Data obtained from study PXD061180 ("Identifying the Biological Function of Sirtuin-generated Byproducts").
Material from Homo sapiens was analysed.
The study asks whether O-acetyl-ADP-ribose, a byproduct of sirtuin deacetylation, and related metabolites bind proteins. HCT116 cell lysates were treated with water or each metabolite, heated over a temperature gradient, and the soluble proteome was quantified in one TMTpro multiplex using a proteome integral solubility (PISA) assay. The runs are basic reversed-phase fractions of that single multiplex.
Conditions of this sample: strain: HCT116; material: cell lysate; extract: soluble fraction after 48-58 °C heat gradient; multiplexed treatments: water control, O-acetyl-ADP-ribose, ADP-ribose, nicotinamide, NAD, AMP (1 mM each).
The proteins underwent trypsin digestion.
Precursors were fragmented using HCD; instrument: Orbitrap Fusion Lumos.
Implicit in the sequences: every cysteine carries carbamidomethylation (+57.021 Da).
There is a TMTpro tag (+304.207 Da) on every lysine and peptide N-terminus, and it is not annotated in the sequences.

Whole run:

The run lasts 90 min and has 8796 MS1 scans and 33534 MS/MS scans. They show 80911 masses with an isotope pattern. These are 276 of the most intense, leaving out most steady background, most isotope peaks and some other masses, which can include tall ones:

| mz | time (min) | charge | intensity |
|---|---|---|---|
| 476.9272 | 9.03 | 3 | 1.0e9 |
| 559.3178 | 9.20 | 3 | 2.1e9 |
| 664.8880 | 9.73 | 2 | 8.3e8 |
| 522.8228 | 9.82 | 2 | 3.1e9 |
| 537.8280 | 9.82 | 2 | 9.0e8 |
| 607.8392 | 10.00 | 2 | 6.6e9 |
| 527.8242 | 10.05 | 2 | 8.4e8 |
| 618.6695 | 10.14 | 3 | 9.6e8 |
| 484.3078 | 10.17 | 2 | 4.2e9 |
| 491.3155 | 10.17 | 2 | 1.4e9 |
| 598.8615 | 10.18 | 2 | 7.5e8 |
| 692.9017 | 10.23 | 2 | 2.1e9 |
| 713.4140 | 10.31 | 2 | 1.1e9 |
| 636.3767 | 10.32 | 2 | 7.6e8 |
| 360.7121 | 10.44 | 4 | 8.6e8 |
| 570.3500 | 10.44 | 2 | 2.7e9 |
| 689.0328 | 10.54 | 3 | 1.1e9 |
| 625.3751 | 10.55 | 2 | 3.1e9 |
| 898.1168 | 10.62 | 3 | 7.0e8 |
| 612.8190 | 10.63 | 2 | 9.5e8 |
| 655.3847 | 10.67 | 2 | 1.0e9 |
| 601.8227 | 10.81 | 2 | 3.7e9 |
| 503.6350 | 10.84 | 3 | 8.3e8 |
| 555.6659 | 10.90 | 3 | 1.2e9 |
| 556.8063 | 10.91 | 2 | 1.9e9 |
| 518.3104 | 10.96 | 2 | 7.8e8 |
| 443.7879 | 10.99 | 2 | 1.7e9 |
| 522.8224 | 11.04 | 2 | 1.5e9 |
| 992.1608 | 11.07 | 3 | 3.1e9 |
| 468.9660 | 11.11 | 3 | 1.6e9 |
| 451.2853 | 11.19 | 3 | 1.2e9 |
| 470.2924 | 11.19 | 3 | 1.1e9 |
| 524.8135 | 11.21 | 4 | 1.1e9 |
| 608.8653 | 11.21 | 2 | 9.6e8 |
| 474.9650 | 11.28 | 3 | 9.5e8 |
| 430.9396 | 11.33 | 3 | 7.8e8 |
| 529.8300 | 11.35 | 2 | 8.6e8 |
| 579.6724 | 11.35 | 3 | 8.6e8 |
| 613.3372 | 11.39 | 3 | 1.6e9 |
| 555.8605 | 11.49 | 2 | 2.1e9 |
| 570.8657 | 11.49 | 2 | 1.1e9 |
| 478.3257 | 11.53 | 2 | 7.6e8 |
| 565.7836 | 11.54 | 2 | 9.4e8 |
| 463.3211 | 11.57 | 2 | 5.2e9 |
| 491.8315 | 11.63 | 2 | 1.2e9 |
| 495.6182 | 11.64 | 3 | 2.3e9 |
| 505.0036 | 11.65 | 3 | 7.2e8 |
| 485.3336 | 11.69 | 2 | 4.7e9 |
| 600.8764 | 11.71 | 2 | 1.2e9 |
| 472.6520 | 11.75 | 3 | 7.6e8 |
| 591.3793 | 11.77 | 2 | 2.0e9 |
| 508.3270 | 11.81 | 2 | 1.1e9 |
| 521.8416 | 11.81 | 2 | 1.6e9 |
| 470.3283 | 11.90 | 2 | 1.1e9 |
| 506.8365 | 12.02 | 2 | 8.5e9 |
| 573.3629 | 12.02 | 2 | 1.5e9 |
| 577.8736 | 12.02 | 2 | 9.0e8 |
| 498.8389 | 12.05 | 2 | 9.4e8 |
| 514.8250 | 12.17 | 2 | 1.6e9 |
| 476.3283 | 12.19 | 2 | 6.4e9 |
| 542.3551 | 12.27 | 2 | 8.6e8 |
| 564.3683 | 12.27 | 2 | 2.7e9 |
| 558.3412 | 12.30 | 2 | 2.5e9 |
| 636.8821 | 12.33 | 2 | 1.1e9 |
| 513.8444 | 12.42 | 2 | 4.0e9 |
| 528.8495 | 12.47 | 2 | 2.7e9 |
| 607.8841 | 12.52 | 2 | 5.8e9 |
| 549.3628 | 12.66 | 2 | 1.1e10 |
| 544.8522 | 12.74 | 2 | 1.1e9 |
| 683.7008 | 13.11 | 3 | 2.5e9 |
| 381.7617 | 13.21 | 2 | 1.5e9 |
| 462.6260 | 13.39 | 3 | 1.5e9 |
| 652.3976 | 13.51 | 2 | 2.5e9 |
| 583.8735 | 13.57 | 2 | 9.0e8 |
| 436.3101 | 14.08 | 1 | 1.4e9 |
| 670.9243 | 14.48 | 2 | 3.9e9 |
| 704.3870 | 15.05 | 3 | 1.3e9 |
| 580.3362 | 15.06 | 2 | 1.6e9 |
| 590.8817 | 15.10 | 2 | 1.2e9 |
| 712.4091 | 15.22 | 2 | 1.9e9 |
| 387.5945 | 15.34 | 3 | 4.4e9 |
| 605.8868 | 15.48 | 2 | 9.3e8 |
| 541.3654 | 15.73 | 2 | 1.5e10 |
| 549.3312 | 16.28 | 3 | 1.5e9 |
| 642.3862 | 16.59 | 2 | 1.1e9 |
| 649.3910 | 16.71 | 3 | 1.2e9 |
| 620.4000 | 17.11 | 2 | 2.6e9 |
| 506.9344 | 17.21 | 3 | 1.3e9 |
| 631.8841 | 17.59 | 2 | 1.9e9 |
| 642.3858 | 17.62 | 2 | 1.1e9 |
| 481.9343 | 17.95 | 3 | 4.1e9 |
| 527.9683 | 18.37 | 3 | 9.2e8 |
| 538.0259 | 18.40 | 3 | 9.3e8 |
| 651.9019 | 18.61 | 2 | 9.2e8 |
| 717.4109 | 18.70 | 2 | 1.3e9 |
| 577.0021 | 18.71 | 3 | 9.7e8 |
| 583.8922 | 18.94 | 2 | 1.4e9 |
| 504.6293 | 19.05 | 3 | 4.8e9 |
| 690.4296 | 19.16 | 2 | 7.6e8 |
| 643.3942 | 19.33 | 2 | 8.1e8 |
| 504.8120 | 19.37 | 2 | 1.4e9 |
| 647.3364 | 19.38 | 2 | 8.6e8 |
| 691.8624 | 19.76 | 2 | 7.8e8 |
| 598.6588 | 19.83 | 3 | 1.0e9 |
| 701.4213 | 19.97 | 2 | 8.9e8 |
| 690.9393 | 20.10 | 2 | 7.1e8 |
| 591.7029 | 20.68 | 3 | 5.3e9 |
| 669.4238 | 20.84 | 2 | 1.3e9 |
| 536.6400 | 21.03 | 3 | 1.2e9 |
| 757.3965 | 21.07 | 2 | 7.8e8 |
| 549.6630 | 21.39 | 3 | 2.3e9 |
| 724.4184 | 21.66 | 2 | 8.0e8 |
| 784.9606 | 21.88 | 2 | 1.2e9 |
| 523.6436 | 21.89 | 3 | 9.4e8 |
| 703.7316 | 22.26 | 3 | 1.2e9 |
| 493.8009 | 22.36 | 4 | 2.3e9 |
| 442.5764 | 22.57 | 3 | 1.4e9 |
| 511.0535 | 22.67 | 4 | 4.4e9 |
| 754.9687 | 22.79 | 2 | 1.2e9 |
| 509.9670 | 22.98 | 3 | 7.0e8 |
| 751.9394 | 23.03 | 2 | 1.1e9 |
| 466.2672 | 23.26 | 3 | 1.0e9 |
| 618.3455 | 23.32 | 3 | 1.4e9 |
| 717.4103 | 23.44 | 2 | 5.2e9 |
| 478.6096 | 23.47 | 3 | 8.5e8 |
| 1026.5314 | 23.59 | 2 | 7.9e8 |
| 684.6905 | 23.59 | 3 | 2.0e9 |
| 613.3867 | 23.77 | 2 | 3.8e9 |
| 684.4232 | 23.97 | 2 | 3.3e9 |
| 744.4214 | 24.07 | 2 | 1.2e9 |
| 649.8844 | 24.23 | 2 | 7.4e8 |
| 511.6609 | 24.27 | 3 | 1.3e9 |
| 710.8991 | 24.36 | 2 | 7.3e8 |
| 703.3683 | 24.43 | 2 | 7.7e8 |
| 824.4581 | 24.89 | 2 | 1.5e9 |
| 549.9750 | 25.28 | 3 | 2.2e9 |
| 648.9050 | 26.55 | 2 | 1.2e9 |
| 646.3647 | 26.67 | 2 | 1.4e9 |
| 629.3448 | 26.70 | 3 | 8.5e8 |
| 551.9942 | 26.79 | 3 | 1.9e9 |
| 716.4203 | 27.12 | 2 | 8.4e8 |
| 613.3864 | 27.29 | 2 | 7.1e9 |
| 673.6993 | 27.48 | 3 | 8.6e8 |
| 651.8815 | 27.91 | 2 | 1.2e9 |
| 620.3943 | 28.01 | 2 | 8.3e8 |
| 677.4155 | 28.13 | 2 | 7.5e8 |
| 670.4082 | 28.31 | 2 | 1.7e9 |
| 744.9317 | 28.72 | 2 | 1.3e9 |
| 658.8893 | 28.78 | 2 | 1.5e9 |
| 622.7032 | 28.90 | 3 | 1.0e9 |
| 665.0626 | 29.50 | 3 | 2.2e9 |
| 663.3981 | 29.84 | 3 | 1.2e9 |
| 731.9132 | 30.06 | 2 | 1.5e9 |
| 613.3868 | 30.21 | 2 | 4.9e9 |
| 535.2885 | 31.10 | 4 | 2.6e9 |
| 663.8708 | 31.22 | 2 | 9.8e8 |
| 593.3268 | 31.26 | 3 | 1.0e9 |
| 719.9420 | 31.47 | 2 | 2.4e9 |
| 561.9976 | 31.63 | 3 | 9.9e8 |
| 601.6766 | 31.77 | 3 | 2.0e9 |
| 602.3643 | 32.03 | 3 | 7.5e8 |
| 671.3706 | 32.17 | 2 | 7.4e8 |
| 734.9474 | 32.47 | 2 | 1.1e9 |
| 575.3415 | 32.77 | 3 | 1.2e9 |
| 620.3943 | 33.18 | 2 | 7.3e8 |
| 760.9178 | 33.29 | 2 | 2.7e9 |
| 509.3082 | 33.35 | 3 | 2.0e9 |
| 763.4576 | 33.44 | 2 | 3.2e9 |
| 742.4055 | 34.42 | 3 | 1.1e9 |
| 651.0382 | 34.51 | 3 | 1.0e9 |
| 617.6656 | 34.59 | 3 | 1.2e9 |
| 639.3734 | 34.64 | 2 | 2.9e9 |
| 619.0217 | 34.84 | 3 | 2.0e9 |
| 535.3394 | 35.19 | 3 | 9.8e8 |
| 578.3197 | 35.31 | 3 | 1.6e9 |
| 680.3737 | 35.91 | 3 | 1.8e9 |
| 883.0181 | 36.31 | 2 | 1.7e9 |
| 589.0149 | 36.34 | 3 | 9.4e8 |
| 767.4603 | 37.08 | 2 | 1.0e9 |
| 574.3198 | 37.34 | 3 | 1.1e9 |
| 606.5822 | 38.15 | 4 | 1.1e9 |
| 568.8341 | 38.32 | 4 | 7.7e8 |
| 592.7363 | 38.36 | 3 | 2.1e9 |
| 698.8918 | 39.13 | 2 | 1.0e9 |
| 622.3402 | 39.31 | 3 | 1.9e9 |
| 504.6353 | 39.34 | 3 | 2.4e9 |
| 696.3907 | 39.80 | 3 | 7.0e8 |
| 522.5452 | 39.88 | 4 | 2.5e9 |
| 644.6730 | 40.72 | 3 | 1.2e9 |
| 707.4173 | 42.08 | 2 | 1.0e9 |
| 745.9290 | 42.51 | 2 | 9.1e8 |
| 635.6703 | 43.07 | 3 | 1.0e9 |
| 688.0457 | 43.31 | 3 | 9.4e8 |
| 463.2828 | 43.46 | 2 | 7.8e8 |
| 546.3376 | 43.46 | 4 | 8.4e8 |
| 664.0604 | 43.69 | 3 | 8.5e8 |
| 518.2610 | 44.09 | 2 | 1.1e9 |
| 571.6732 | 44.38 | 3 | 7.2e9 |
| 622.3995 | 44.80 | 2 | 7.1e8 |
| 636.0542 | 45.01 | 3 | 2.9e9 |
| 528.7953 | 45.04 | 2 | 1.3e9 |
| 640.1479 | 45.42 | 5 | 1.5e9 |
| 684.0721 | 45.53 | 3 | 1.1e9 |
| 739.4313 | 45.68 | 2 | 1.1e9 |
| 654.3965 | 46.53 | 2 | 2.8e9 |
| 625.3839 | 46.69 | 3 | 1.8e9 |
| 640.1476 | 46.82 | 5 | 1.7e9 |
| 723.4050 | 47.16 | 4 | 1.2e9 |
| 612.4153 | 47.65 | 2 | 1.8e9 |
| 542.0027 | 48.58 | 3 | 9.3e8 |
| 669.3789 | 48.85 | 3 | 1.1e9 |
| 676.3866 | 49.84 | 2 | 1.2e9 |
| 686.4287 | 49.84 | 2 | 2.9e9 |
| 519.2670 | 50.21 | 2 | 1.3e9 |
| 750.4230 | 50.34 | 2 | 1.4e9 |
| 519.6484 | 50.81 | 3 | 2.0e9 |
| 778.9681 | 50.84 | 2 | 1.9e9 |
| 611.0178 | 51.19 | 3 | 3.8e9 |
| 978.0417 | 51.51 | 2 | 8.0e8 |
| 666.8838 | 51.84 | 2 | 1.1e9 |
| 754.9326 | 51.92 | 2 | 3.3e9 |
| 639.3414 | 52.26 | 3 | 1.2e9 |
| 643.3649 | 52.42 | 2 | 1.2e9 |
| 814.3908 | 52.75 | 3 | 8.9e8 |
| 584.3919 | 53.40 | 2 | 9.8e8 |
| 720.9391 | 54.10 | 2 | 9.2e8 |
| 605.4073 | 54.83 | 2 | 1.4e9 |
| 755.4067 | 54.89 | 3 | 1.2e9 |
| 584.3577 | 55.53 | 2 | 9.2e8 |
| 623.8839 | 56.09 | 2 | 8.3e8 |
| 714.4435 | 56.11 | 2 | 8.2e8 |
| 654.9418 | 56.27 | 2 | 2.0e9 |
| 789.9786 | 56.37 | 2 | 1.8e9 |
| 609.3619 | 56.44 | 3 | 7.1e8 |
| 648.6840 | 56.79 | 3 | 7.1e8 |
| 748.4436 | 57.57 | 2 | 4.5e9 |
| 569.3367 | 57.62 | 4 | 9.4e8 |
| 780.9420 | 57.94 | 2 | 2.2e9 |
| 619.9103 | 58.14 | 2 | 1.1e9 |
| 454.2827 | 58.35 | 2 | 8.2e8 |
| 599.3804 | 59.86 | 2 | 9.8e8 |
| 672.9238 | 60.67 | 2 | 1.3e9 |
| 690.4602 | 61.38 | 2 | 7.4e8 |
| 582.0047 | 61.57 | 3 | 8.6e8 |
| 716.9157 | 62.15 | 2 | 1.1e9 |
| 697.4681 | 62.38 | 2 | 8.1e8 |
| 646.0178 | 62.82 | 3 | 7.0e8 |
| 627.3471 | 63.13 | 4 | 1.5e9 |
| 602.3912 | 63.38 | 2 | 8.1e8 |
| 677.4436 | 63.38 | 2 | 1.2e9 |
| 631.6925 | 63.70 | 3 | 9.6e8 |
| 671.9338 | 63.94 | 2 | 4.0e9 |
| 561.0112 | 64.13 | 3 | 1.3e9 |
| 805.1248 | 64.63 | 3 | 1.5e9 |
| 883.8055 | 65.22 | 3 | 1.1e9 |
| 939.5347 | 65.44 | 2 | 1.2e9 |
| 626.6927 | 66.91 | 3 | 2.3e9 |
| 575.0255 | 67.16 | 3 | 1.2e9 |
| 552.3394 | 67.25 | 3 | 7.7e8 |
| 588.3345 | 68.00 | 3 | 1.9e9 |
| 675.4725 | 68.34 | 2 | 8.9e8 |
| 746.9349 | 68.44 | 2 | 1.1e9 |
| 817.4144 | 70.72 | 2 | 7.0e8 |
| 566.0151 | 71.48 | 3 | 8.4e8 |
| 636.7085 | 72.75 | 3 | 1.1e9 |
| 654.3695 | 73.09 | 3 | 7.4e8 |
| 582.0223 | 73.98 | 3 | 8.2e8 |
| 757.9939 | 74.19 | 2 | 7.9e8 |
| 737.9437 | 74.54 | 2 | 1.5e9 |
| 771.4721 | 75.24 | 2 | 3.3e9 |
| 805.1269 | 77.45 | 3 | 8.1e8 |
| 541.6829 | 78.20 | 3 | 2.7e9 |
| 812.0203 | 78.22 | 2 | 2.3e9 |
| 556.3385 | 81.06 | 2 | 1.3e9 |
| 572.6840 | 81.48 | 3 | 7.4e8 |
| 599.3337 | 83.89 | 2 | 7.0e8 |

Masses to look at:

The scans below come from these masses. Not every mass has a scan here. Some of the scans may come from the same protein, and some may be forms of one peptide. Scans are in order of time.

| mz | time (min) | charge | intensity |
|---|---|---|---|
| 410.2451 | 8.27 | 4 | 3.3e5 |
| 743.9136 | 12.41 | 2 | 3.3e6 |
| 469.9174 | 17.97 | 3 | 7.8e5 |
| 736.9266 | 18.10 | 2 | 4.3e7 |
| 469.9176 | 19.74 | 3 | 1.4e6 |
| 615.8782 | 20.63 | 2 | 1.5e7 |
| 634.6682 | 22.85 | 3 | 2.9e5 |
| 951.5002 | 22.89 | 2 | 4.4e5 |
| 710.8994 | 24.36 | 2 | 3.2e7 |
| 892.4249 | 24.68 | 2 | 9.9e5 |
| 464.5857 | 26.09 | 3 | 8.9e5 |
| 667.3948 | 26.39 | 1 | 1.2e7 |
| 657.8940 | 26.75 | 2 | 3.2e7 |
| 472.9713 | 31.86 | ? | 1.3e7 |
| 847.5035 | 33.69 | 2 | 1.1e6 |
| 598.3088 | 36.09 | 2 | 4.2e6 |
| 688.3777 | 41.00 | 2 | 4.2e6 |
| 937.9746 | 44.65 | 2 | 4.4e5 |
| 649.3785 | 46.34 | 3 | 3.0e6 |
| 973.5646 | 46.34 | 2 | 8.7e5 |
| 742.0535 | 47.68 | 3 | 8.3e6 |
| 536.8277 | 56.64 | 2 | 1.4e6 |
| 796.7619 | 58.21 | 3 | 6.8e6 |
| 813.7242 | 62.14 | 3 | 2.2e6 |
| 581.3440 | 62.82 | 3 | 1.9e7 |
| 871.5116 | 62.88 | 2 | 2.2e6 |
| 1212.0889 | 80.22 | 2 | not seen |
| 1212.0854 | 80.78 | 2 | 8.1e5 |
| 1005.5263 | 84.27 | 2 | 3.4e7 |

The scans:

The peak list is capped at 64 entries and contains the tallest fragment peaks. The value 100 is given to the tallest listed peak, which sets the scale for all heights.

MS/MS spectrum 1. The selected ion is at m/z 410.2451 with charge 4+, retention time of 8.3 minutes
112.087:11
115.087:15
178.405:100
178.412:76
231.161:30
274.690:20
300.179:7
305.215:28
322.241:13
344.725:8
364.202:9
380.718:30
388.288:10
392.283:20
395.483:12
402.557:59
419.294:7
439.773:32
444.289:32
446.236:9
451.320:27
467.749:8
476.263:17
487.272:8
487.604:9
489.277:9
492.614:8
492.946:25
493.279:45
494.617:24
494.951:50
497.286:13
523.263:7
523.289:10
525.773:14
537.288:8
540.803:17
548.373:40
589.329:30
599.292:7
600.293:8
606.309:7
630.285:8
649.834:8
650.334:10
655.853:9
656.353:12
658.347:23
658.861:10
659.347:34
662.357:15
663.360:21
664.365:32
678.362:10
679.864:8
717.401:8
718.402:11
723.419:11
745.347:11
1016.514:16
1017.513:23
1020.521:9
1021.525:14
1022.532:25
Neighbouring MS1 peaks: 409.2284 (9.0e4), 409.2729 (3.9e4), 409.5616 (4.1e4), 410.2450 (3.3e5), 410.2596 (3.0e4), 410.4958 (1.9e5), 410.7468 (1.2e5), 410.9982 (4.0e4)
Annotated peaks: Imm-R-17 (112.087), b1^2 (231.161), y2^2 (274.690), cleaved tag (305.215), b7^3 (364.202), b4^2 (380.718), y5^2 (439.773), y1 (451.320), b6^2 (467.749), y6^2 (497.286), b7-17^2 (537.288), y7^2 (540.803), y2 (548.373), y8^2 (589.329), int PSDSSR (630.285)
Leading candidate: RPSDSSRPK
Est. probability: 99%

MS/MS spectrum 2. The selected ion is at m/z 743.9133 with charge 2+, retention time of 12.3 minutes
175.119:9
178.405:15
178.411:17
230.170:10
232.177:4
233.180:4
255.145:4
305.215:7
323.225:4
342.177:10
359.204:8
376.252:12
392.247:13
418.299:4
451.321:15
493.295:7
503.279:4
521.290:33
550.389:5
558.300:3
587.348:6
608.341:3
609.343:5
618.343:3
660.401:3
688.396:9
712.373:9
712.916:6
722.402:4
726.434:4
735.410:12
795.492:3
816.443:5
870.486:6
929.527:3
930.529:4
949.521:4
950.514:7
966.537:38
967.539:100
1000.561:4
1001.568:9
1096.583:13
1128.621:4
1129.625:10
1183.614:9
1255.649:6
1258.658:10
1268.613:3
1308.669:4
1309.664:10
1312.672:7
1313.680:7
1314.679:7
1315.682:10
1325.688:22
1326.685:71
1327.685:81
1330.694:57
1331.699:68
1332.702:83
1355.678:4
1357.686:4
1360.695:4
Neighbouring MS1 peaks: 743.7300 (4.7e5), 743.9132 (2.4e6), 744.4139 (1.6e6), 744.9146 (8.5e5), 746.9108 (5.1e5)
Annotated peaks: y1 (175.119), cleaved tag (305.215), y3-17 (342.177), y3 (359.204), b1 (392.247), a2 (493.295), b2-18 (503.279), b2 (521.290), y5 (558.300), b3 (618.343), b5 (816.443), b6 (929.527), y9 (966.537), b7 (1000.561), b8 (1128.621)
Leading candidate: SEPPTLAQPSR
Est. probability: 99%

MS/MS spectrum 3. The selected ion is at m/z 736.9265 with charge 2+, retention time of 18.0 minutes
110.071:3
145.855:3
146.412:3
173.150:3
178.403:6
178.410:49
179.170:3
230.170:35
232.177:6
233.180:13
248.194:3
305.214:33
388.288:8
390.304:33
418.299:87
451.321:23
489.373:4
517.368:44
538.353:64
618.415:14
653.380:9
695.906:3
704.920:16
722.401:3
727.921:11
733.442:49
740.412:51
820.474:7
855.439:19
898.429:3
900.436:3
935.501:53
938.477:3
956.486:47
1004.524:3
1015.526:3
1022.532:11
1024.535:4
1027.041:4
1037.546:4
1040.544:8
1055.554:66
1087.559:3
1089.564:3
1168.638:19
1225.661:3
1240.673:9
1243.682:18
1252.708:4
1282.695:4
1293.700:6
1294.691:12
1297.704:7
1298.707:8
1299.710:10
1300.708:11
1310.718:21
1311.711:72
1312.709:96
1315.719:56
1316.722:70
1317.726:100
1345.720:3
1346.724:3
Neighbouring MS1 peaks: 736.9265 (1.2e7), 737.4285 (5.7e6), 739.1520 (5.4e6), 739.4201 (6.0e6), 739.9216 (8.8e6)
Annotated peaks: cleaved tag (305.214), a1 (390.304), b1 (418.299), y1 (451.321), a2 (489.373), b2 (517.368), y2 (538.353), b3 (618.415), y3 (653.380), y4-18 (722.401), prec-18^2 (727.921), b4 (733.442), y4 (740.412), b5 (820.474), y5 (855.439), b6 (935.501), y6-18 (938.477), y6 (956.486), b7-18 (1004.524), b7 (1022.532), y7-18 (1037.546), y7 (1055.554)
Leading candidate: IVTDSDSK
Est. probability: 99%

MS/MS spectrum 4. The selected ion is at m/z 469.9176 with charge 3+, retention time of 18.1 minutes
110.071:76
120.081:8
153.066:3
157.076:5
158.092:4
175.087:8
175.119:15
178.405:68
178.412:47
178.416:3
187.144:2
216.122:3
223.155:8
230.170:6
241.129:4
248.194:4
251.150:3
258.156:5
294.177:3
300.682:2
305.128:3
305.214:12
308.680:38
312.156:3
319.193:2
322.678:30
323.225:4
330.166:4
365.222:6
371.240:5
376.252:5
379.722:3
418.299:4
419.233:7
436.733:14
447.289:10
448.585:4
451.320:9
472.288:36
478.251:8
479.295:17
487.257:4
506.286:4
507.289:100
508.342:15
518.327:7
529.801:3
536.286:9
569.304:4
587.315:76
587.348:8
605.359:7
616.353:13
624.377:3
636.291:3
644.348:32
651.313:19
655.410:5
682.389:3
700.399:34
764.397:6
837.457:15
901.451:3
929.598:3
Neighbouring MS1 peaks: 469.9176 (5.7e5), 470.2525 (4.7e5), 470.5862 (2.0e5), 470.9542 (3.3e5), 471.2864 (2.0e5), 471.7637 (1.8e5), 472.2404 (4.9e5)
Annotated peaks: Imm-H (110.071), y2-17^2 (153.066), y1-17 (158.092), y1 (175.119), int HI-28 (223.155), int HI (251.150), y2-64 (258.156), y2-17 (305.128), cleaved tag (305.214), int IDT-18 (312.156), b2^2 (322.678), int IDT (330.166), y3-64 (371.240), b4^2 (436.733), prec-64^3 (448.585), y4-64 (472.288), b5-18^2 (478.251), a1 (479.295), b5^2 (487.257), b1 (507.289), y4 (536.286), y5-64 (587.315), a2 (616.353), b2 (644.348), y5 (651.313), y6-64 (700.399), y6 (764.397), y7-64 (837.457), y7 (901.451)
Leading candidate: W(ox)HIDTIM(ox)R
Est. probability: 90%

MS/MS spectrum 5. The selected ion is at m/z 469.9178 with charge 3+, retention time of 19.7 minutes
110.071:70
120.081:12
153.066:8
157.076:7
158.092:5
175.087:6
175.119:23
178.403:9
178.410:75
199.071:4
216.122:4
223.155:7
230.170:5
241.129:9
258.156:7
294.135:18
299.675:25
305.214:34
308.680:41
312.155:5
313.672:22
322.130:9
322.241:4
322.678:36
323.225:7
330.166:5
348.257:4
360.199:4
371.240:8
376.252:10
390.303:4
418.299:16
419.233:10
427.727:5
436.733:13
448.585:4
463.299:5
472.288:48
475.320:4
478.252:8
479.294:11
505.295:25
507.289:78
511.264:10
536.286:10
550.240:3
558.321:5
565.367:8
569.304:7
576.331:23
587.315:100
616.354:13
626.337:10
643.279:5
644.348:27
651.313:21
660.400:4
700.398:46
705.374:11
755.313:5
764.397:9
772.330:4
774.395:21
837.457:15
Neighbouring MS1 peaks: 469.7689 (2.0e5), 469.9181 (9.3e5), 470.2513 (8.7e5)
The same precursor as scan 4, but 2 min later. Recurring here: scan 4's b1, b2, b2^2, b4^2, y1, y4, y5 and y6.
Annotated peaks: Imm-H (110.071), y2-17^2 (153.066), y1-17 (158.092), y1 (175.119), y2-64 (258.156), cleaved tag (305.214), int IDT-18 (312.155), b2-18^2 (313.672), b2^2 (322.678), int IDT (330.166), y3-64 (371.240), b4-18^2 (427.727), b4^2 (436.733), prec-64^3 (448.585), y4-64 (472.288), b5-18^2 (478.252), a1 (479.294), b1 (507.289), y4 (536.286), y5-64 (587.315), a2 (616.354), b2-18 (626.337), b2 (644.348), y5 (651.313), y6-64 (700.398), y6 (764.397), y7-64 (837.457)
Leading candidate: W(ox)HIDTIM(ox)R
Est. probability: 90%

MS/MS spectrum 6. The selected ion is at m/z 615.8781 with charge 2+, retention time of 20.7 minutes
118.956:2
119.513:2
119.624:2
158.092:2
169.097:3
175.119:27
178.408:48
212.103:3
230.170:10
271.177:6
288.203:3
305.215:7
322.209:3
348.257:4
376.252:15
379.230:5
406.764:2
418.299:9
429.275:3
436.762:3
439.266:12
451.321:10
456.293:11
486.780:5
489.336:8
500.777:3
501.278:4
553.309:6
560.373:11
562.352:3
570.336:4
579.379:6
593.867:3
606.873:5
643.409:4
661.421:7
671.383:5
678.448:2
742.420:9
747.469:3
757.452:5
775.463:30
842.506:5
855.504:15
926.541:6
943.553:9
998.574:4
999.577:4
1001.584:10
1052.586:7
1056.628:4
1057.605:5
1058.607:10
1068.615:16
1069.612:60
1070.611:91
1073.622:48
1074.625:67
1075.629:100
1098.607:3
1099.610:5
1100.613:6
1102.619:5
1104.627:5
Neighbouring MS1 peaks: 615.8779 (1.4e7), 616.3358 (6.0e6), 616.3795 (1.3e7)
Annotated peaks: y1-17 (158.092), y1 (175.119), y2-17 (271.177), y2 (288.203), cleaved tag (305.215), a1 (348.257), b1 (376.252), y4-17 (439.266), y4 (456.293), b2 (489.336), y5-17 (553.309), b3 (560.373), y5 (570.336), prec-18^2 (606.873), b4-18 (643.409), b4 (661.421), y6 (671.383), y7 (742.420), a5 (747.469), b5-18 (757.452), b5 (775.463), y8 (855.504), b7 (943.553), b8 (1056.628)
Leading candidate: ALATNPALR
Est. probability: 99%

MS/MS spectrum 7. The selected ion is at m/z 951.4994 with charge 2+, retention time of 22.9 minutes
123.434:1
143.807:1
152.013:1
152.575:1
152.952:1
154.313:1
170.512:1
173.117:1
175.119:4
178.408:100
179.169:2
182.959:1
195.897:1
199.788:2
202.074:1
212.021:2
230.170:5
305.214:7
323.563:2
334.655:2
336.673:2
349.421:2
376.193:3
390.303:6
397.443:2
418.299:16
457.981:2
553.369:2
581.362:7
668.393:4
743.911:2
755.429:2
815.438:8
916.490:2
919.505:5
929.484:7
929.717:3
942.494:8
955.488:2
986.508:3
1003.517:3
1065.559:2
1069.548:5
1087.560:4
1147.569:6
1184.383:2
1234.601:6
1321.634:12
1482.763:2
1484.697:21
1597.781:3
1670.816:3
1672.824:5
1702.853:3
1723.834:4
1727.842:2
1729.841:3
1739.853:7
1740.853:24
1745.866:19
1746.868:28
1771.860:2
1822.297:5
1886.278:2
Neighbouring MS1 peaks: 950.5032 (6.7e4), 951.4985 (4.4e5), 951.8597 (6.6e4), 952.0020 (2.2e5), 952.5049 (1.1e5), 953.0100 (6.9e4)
Annotated peaks: y1 (175.119), cleaved tag (305.214), y4 (376.193), a1 (390.303), b1 (418.299), a2 (553.369), b2 (581.362), b3 (668.393), b4 (755.429), y9 (815.438), y10 (916.490), prec-18^2 (942.494), b7 (986.508), y11 (1003.517), b8-18 (1069.548), b8 (1087.560), y13 (1147.569), y14 (1234.601), y15 (1321.634), y16 (1484.697)
Leading candidate: LYSSGSSTPTGLAGGSR
Est. probability: 99%

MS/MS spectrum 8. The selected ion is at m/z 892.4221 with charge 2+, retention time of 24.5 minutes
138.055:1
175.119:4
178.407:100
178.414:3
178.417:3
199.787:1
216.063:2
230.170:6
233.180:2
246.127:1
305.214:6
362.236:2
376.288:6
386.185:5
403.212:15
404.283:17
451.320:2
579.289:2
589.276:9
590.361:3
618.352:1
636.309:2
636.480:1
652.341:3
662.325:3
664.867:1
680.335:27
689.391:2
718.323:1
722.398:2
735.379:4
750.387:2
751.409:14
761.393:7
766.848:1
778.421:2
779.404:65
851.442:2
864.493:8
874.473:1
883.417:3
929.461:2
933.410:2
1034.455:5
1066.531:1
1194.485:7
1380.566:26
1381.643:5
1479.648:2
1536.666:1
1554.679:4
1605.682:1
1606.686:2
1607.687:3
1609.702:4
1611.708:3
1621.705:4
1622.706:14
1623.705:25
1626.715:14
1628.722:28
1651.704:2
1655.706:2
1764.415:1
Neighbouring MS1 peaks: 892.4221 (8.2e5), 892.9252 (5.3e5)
Annotated peaks: y1 (175.119), cleaved tag (305.214), a1 (376.288), y3-17 (386.185), y3 (403.212), b1 (404.283), y5 (589.276), b2 (590.361), y6 (718.323), a3 (722.398), b3 (750.387), b4 (851.442), prec-18^2 (883.417), y8 (933.410), y9 (1034.455), b6 (1066.531), y10 (1194.485), y11 (1380.566), b9 (1381.643)
Leading candidate: VWCTTNEGEPMR
Est. probability: 99%

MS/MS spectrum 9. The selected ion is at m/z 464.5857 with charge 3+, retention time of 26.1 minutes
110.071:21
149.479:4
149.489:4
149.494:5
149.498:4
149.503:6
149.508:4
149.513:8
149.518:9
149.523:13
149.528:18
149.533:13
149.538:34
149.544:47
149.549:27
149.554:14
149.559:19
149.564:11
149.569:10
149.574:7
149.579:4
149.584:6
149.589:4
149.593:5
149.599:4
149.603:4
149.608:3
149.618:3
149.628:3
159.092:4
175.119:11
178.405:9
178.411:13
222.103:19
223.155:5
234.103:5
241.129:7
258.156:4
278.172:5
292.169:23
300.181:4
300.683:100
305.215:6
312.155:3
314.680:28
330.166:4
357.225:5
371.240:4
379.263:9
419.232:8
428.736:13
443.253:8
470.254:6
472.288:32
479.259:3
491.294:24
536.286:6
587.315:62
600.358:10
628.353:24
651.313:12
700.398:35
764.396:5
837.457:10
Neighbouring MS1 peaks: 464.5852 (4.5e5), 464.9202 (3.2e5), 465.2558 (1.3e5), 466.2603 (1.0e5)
Compared with scan 4, the neutral mass is about 16.00 Da lighter. The peaks in common include that scan's y1, y4, y5 and y6. Shifted by that mass, divided by the ion's charge: scan 4's b1 to 491.294, b2 to 628.353, b2^2 to 314.680, b4^2 to 428.736, b5^2 to 479.259.
Annotated peaks: Imm-H (110.071), Imm-W (159.092), y1 (175.119), y2-64 (258.156), cleaved tag (305.215), b2^2 (314.680), y3-64 (371.240), b4^2 (428.736), prec-64^3 (443.253), b5-18^2 (470.254), y4-64 (472.288), b5^2 (479.259), b1 (491.294), y4 (536.286), y5-64 (587.315), a2 (600.358), b2 (628.353), y5 (651.313), y6-64 (700.398), y6 (764.396), y7-64 (837.457)
Leading candidate: WHIDTIM(ox)R
Est. probability: 99%

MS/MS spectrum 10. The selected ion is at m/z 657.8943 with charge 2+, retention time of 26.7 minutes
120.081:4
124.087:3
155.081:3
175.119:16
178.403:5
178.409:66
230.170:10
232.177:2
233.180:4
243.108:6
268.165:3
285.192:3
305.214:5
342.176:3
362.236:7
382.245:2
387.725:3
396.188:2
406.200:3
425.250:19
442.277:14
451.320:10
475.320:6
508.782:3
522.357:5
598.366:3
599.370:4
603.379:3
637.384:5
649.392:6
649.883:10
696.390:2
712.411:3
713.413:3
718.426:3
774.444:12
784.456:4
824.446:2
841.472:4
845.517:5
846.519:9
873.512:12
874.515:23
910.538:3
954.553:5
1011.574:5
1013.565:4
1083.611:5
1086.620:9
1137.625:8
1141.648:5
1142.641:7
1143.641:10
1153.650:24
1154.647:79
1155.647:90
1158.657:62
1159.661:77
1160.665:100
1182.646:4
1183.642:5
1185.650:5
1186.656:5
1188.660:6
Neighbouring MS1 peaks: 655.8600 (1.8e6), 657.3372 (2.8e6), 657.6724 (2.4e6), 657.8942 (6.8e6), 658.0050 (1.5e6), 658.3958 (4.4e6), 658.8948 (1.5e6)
Annotated peaks: y1 (175.119), cleaved tag (305.214), b1 (362.236), y4-17 (425.250), y4 (442.277), b2 (475.320), y6 (598.366), b3 (603.379), y7 (712.411), b5 (774.444), a6 (845.517), b6 (873.512)
Leading candidate: GLQNGVPGLR
Est. probability: 90%

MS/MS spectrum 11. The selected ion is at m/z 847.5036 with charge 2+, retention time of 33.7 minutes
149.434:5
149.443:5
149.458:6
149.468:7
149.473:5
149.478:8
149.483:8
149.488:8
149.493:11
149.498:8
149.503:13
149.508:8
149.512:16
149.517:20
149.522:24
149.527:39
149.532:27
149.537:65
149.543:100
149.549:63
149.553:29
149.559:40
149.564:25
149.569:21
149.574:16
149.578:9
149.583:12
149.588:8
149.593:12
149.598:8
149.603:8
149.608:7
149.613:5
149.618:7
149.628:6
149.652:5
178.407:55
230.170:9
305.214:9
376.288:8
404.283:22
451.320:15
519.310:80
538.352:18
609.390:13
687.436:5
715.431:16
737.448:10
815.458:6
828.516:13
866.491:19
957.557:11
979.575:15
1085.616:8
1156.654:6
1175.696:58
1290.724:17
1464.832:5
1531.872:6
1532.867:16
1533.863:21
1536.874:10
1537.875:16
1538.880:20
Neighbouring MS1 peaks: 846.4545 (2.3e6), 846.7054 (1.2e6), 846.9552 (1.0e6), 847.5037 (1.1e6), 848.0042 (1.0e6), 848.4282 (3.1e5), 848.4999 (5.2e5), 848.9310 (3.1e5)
Annotated peaks: cleaved tag (305.214), a1 (376.288), b1 (404.283), y1 (451.320), b2 (519.310), y2 (538.352), y3 (609.390), a4 (687.436), b4 (715.431), y4 (737.448), b5 (828.516), y5 (866.491), b6 (957.557), y6 (979.575), b7 (1085.616), b8 (1156.654), y8 (1175.696), y9 (1290.724)
Leading candidate: VDPVIEQASK
Est. probability: 99%

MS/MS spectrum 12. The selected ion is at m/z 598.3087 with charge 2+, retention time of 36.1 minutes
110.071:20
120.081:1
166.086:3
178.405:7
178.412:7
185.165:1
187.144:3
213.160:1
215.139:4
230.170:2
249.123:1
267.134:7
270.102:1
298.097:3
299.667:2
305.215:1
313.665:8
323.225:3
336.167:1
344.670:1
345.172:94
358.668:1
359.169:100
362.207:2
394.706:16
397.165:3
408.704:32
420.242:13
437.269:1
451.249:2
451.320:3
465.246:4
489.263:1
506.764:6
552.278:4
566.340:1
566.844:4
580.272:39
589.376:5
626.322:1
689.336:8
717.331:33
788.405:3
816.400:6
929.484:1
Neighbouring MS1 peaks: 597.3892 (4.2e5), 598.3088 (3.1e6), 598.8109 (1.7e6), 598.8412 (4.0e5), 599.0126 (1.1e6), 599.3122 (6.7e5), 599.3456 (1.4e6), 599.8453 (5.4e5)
Annotated peaks: Imm-H (110.071), Imm-F (120.081), y1 (166.086), y2-18 (249.123), y2 (267.134), cleaved tag (305.215), y3-18 (362.207), int CHV (397.165), b4^2 (408.704), b1 (420.242), b5^2 (465.246), b6-18^2 (506.764), a2 (552.278), b2 (580.272), a3 (689.336), b3 (717.331), a4 (788.405), b4 (816.400), b5 (929.484)
Leading candidate: DCHVLTF
Est. probability: 99%

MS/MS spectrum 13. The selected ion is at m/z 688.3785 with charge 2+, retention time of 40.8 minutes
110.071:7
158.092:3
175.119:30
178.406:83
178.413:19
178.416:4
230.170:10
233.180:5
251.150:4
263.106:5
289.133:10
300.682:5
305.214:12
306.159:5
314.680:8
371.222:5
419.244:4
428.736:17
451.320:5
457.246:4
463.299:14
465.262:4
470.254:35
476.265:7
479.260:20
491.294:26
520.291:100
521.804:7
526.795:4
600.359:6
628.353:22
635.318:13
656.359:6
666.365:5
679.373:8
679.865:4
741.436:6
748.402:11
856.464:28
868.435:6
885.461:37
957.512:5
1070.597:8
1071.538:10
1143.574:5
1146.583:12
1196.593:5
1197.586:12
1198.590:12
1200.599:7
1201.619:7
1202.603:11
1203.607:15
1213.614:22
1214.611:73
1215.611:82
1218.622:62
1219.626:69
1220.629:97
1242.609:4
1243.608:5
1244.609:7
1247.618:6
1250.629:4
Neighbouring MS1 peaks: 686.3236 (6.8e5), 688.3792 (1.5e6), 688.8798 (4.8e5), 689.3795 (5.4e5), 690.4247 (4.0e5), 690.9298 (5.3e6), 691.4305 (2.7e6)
Against scan 9, the neutral mass is about 15.99 Da lighter. Shared peaks include scan 9's b1, b2, b4^2, b5^2 and y1. Moved by the same mass: scan 9's y4 to 520.291, y5 to 635.318, y6 to 748.402.
Annotated peaks: Imm-H (110.071), y1-17 (158.092), y1 (175.119), y2-17 (289.133), cleaved tag (305.214), y2 (306.159), y3 (419.244), b4^2 (428.736), a1 (463.299), b5-18^2 (470.254), b5^2 (479.260), b1 (491.294), y4 (520.291), b6-18^2 (526.795), a2 (600.359), b2 (628.353), y5 (635.318), prec-18^2 (679.373), prec-17^2 (679.865), b3 (741.436), y6 (748.402), b4 (856.464), y7-17 (868.435), y7 (885.461), b5 (957.512), b6 (1070.597)
Leading candidate: WHIDTIMR
Est. probability: 99%

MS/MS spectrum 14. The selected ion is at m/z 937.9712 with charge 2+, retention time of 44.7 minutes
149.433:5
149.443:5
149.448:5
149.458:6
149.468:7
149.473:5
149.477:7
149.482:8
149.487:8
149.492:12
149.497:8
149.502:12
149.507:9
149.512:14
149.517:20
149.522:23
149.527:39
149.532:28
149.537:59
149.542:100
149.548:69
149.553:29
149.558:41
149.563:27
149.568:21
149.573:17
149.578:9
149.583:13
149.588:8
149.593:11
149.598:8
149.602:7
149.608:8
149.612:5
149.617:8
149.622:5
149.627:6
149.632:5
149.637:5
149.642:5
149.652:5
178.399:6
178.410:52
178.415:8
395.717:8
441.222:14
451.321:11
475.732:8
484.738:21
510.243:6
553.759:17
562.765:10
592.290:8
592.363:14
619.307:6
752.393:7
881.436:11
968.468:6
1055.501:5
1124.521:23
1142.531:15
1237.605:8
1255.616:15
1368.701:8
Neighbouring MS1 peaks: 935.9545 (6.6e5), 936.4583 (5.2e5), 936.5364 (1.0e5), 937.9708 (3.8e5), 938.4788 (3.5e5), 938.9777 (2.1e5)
Annotated peaks: b3 (592.363), b4 (752.393), b5 (881.436), b6 (968.468), b7 (1055.501), b8-18 (1124.521), b8 (1142.531), b9-18 (1237.605), b9 (1255.616), b10 (1368.701)
Leading candidate: SSICESSSLISSATAA
Est. probability: 90%

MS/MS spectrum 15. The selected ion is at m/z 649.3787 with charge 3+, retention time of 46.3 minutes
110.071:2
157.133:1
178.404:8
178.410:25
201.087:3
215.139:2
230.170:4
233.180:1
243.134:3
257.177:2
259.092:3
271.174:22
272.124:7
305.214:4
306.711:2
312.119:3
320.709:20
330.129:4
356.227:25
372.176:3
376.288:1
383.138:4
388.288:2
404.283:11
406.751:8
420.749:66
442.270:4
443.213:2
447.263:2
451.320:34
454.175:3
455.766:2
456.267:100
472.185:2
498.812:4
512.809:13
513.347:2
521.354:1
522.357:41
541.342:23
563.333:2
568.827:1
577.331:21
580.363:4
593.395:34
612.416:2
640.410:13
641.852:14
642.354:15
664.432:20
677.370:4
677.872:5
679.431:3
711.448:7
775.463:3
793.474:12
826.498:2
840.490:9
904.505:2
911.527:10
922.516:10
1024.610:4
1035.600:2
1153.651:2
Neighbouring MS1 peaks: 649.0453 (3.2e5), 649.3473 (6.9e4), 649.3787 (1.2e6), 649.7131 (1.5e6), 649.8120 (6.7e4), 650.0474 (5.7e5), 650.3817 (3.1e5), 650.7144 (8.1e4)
Annotated peaks: Imm-H (110.071), int AE (201.087), int LE-28 (215.139), int LE (243.134), int EE (259.092), b2^2 (271.174), int AEA (272.124), cleaved tag (305.214), int EEA-18 (312.119), b3^2 (320.709), int EEA (330.129), b4^2 (356.227), int LEE (372.176), a1 (376.288), b1 (404.283), b5^2 (420.749), int EALE (443.213), b6-18^2 (447.263), y1 (451.320), b6^2 (456.267), b7^2 (512.809), a2 (513.347), y2 (522.357), b2 (541.342), b8^2 (577.331), y3 (593.395), a3 (612.416), b3 (640.410), b9^2 (641.852), b9^2 13C (642.354), y4 (664.432), b10^2 (677.370), b10^2 13C (677.872), b4 (711.448), y5-18 (775.463), y5 (793.474), b5 (840.490), y6-18 (904.505), b6 (911.527), y6 (922.516), b7 (1024.610), y7 (1035.600), b8 (1153.651)
Leading candidate: VHVAEALEEAAAK
Est. probability: 99%

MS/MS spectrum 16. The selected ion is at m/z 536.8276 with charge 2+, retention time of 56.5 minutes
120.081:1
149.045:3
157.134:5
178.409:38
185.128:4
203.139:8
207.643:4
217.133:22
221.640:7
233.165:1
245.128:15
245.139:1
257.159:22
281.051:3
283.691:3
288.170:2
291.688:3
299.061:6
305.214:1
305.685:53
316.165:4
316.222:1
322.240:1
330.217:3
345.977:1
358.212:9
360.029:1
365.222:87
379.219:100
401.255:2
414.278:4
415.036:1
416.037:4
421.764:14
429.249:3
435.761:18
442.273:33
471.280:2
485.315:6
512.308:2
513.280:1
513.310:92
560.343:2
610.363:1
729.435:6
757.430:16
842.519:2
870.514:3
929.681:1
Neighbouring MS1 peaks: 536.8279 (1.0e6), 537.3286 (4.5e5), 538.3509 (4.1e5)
Annotated peaks: Imm-F (120.081), y2-18 (185.128), y2 (203.139), int PF-28 (217.133), int PF (245.128), cleaved tag (305.214), int APF (316.165), y3 (316.222), int PFL (358.212), b4^2 (379.219), a1 (414.278), int APFL (429.249), b5^2 (435.761), b1 (442.273), b6^2 (471.280), a2 (485.315), b2 (513.310), y5 (560.343), b3 (610.363), a4 (729.435), b4 (757.430), a5 (842.519), b5 (870.514)
Leading candidate: HAPFLAL
Est. probability: 98%

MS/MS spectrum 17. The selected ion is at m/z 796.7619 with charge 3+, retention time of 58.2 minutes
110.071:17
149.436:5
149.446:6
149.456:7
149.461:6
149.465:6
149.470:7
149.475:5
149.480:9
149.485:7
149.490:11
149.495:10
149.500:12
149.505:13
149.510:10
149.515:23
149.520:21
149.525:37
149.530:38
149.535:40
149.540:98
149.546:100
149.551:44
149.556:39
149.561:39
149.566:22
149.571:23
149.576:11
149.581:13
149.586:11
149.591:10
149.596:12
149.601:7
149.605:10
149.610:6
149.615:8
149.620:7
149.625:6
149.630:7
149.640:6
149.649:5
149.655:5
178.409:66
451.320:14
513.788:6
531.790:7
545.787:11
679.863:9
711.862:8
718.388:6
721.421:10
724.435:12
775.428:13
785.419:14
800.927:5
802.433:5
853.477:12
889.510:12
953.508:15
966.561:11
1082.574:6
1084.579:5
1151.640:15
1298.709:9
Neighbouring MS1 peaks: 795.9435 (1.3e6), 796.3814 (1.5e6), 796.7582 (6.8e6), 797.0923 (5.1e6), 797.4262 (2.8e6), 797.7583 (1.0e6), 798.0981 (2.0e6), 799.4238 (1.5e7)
Annotated peaks: Imm-H (110.071), y1 (451.320), b7^2 (545.787), b10^2 (711.862), y9^2 (718.388), b4-64 (721.421), y3 (724.435), prec-64^3 (775.428), b4 (785.419), y11^2 (802.433), y4 (853.477), b6-64 (889.510), b6 (953.508), y5 (966.561), y7 (1151.640), y8 (1298.709)
Leading candidate: M(ox)LGYPAHFGQLECLK
Est. probability: 90%

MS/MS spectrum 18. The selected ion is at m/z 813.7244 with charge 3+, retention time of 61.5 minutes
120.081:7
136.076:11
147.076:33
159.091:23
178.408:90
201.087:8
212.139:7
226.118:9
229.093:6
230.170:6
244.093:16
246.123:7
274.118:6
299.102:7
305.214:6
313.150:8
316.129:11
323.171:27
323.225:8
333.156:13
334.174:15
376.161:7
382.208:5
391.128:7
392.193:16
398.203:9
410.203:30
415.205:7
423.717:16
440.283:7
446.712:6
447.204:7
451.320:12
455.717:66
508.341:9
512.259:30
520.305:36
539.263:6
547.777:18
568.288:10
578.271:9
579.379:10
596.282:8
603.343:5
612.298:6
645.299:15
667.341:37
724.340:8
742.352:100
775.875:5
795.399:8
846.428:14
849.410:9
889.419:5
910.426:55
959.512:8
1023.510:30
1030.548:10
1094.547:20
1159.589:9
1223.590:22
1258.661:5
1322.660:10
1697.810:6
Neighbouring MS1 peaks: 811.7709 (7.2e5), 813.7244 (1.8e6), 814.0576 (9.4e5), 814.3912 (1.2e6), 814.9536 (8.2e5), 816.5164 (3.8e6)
Annotated peaks: Imm-F (120.081), y1 (147.076), Imm-W (159.091), int AE (201.087), int PQ (226.118), int NN (229.093), int QD (244.093), int SW-28 (246.123), int SW (274.118), cleaved tag (305.214), int PQS (313.150), y2-17 (316.129), int PPQ (323.171), y2 (333.156), int NNF (376.161), int M(ox)QD (391.128), int PPQS (410.203), b3 (520.305), int PPQSW (596.282), b4-64 (603.343), y5 (645.299), b4 (667.341), y6-18 (724.340), y6 (742.352), b5 (795.399), b6-64 (846.428), y7 (889.419), b6 (910.426), b7-64 (959.512), b7 (1023.510), b8-64 (1030.548), b8 (1094.547), b9-64 (1159.589), b9 (1223.590), b10-64 (1258.661), b10 (1322.660), b13 (1697.810)
Leading candidate: GSAM(ox)QDLAEVNNFPPQSWQ
Est. probability: 99%

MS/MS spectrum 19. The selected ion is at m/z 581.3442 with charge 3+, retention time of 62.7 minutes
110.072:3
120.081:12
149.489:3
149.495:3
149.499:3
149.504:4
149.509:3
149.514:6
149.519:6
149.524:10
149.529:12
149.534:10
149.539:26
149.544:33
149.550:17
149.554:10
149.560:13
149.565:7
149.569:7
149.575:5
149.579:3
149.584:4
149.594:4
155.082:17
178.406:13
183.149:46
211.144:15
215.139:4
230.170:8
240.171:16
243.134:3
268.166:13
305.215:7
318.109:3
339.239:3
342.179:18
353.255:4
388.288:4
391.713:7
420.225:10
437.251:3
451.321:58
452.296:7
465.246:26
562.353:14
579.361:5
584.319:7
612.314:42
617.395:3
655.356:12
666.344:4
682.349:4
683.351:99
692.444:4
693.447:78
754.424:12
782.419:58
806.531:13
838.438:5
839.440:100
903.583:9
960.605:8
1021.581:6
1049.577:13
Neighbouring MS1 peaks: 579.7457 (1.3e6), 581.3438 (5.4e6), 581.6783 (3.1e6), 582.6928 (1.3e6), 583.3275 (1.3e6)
Annotated peaks: Imm-F (120.081), int GP (155.082), int PI-28 (183.149), int PI (211.144), int IE-28 (215.139), int IE (243.134), int GPI (268.166), cleaved tag (305.215), a1 (437.251), y1 (451.321), y5^2 (452.296), b1 (465.246), y2-18 (562.353), a2 (584.319), b2 (612.314), a3 (655.356), b3 (683.351), y3 (693.447), a4 (754.424), b4 (782.419), y4 (806.531), b5 (839.440), y5 (903.583), y6 (960.605), a7 (1021.581), b7 (1049.577)
Leading candidate: CFAVGPIIEK
Est. probability: 99%

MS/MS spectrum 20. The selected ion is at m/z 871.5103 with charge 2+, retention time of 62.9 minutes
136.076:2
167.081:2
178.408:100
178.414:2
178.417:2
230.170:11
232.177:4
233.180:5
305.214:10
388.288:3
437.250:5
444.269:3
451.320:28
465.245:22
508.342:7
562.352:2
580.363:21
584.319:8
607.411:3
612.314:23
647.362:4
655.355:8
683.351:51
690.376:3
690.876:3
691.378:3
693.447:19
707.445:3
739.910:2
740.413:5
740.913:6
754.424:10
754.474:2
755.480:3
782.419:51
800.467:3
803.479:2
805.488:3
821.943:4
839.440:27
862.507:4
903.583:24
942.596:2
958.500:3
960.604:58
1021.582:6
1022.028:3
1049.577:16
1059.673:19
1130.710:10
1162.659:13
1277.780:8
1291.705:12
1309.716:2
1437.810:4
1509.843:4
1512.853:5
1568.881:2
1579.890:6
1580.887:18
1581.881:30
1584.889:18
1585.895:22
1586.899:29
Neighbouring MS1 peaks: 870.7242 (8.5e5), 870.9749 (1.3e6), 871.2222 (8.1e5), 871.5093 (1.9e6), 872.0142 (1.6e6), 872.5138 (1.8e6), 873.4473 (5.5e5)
Same neutral mass as scan 19, at another charge and at about the same time. Shared peaks include that scan's b3, b4, b5, b7, y1, y3, y5 and y6.
Annotated peaks: cleaved tag (305.214), a1 (437.250), y1 (451.320), b1 (465.245), y2-18 (562.352), y2 (580.363), a2 (584.319), b2 (612.314), a3 (655.355), b3 (683.351), y3 (693.447), a4 (754.424), b4 (782.419), b5 (839.440), prec-18^2 (862.507), y5 (903.583), y6-18 (942.596), y6 (960.604), a7 (1021.582), b7 (1049.577), y7 (1059.673), y8 (1130.710), b8 (1162.659), y9 (1277.780), b9 (1291.705)
Leading candidate: CFAVGPIIEK
Est. probability: 99%

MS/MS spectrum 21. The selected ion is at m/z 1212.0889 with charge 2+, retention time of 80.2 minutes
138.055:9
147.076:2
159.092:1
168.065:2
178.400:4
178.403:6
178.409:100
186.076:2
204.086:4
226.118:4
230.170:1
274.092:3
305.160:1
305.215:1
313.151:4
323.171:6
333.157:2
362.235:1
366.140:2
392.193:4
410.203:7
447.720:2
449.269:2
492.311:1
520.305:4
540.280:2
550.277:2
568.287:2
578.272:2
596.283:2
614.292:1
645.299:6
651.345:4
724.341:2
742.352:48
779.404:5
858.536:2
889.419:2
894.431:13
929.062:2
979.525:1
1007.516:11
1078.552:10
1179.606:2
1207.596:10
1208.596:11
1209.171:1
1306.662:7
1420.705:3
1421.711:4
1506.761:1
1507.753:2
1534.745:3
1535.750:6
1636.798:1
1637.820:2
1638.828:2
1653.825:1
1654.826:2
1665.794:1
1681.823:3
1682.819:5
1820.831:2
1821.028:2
Compared with scan 18, this peptide measures about 15.99 Da lighter. Recurring here: that scan's b3, y1, y2, y5, y6 and y7. Moved by the same mass: scan 18's b4 to 651.345, b5 to 779.404, b6 to 894.431, b7 to 1007.516, b8 to 1078.552.
Annotated peaks: y1 (147.076), Imm-W (159.092), cleaved tag (305.215), int PQS (313.151), int PPQ (323.171), y2 (333.157), b1 (362.235), int PPQS (410.203), b2 (449.269), a3 (492.311), b3 (520.305), int PPQSW (596.283), y5 (645.299), b4 (651.345), y6-18 (724.341), y6 (742.352), b5 (779.404), y7 (889.419), b6 (894.431), a7 (979.525), b7 (1007.516), b8 (1078.552), a9 (1179.606), b9 (1207.596), b9 13C (1208.596), b10 (1306.662), b11 (1420.705), b11 13C (1421.711), a12 (1506.761), a12 13C (1507.753), b12 (1534.745), a13 (1653.825), a13 13C (1654.826), b13 (1681.823), b13 13C (1682.819)
Leading candidate: GSAMQDLAEVNNFPPQSWQ
Est. probability: 99%

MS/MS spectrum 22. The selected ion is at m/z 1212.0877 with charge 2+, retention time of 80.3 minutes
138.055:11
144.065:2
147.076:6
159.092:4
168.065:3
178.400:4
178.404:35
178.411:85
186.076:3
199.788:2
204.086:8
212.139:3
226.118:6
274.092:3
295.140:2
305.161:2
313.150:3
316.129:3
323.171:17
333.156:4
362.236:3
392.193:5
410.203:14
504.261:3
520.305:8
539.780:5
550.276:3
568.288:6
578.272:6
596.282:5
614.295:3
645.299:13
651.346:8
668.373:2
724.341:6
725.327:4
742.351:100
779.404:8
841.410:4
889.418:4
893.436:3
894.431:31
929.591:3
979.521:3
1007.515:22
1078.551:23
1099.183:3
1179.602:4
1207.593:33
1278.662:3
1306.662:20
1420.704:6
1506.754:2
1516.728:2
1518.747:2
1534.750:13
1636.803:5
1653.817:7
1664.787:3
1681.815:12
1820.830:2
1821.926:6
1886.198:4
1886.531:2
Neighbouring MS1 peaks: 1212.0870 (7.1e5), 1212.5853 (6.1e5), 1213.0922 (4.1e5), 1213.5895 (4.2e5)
The same precursor as scan 21 and at about the same time. Recurring here: that scan's b11, b12, b13, y1, y2, y5, y6 and y7.
Annotated peaks: y1 (147.076), Imm-W (159.092), int PQ (226.118), int PQS-18 (295.140), int PQS (313.150), y2-17 (316.129), int PPQ (323.171), y2 (333.156), b1 (362.236), int PPQS (410.203), b3 (520.305), int PPQSW (596.282), y5 (645.299), b4 (651.346), y6-18 (724.341), y6-17 (725.327), y6 (742.351), b5 (779.404), y7 (889.418), b6 (894.431), a7 (979.521), b7 (1007.515), b8 (1078.551), a9 (1179.602), b9 (1207.593), a10 (1278.662), b10 (1306.662), b11 (1420.704), a12 (1506.754), b12-18 (1516.728), b12 (1534.750), a13 (1653.817), b13-17 (1664.787), b13 (1681.815)
Leading candidate: GSAMQDLAEVNNFPPQSWQ
Est. probability: 99%

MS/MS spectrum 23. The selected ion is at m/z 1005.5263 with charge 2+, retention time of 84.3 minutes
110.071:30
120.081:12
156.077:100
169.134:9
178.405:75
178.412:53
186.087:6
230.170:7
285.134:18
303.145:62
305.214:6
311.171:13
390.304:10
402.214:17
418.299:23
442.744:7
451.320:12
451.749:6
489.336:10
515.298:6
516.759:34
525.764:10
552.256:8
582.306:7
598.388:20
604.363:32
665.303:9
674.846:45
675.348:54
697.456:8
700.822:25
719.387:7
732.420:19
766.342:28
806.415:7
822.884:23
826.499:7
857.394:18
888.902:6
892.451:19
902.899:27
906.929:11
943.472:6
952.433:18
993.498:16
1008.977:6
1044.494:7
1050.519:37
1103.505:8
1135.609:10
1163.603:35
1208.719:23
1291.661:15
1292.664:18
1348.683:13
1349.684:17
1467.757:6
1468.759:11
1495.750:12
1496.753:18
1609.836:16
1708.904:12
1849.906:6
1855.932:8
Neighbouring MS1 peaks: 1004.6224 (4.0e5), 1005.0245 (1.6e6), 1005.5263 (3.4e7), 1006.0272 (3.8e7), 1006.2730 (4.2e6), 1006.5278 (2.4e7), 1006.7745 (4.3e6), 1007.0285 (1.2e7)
Annotated peaks: none
Leading candidate: no reliable match

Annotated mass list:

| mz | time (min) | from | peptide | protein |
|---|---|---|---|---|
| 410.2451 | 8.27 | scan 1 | RPSDSSRPK | SNW1 |
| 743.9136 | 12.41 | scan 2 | SEPPTLAQPSR | SLK |
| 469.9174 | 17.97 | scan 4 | W(ox)HIDTIM(ox)R | AP1G1 |
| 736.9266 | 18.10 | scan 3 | IVTDSDSK | SLK |
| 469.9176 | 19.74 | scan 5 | W(ox)HIDTIM(ox)R | AP1G1 |
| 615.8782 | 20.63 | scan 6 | ALATNPALR | UBR4 |
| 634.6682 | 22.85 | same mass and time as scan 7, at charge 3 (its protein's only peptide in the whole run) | LYSSGSSTPTGLAGGSR | SIPA1L3 (rests on one peptide) |
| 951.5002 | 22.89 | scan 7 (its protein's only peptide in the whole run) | LYSSGSSTPTGLAGGSR | SIPA1L3 (rests on one peptide) |
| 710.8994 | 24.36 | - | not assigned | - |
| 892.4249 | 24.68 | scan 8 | VWCTTNEGEPMR | UBR4 |
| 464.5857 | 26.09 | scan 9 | WHIDTIM(ox)R | AP1G1 |
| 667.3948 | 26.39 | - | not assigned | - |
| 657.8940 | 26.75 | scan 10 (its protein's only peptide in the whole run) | GLQNGVPGLR | L2HGDH (rests on one peptide) |
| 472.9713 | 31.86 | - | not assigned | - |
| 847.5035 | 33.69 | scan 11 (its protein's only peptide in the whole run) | VDPVIEQASK | TOB1 (rests on one peptide) |
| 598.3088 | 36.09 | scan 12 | DCHVLTF | UBR4 |
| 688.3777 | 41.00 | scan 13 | WHIDTIMR | AP1G1 |
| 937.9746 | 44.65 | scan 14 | SSICESSSLISSATAA | UBR4 |
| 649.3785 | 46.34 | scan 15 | VHVAEALEEAAAK | REPIN1 |
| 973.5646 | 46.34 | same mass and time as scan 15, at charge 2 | VHVAEALEEAAAK | REPIN1 |
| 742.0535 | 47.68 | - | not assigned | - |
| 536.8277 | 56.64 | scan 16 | HAPFLAL | REPIN1 |
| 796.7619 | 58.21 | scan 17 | M(ox)LGYPAHFGQLECLK | AP1G1 |
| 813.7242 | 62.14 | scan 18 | GSAM(ox)QDLAEVNNFPPQSWQ | AP1G1 |
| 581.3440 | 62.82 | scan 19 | CFAVGPIIEK | UBR4 |
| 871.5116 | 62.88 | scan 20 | CFAVGPIIEK | UBR4 |
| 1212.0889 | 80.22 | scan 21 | GSAMQDLAEVNNFPPQSWQ | AP1G1 |
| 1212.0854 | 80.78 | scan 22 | GSAMQDLAEVNNFPPQSWQ | AP1G1 |
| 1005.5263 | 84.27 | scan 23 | not assigned | - |

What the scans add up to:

- Scans 2 and 3: 2 peptides of STE20-like serine/threonine-protein kinase (SLK, Q9H2G2). These scans cover residues 250-260 and 812-819 of its 1235 residues.
- Scans 4, 5, 9, 13, 17, 18, 21 and 22: 3 peptides of AP-1 complex subunit gamma-1 (AP1G1, O43747). These scans cover residues 58-72, 417-424 and 804-822 of its 822 residues.
- Scans 6, 8, 12, 14, 19 and 20: 5 peptides of E3 ubiquitin-protein ligase UBR4 (UBR4, Q5T4S7). These scans cover residues 1974-1980, 2489-2498, 3072-3087, 3889-3897 and 4428-4439 of its 5183 residues.
- Scans 15 and 16: 2 peptides of DNA-binding protein REPIN1 (REPIN1, Q9BWE0). These scans cover residues 96-102 and 198-210 of its 567 residues.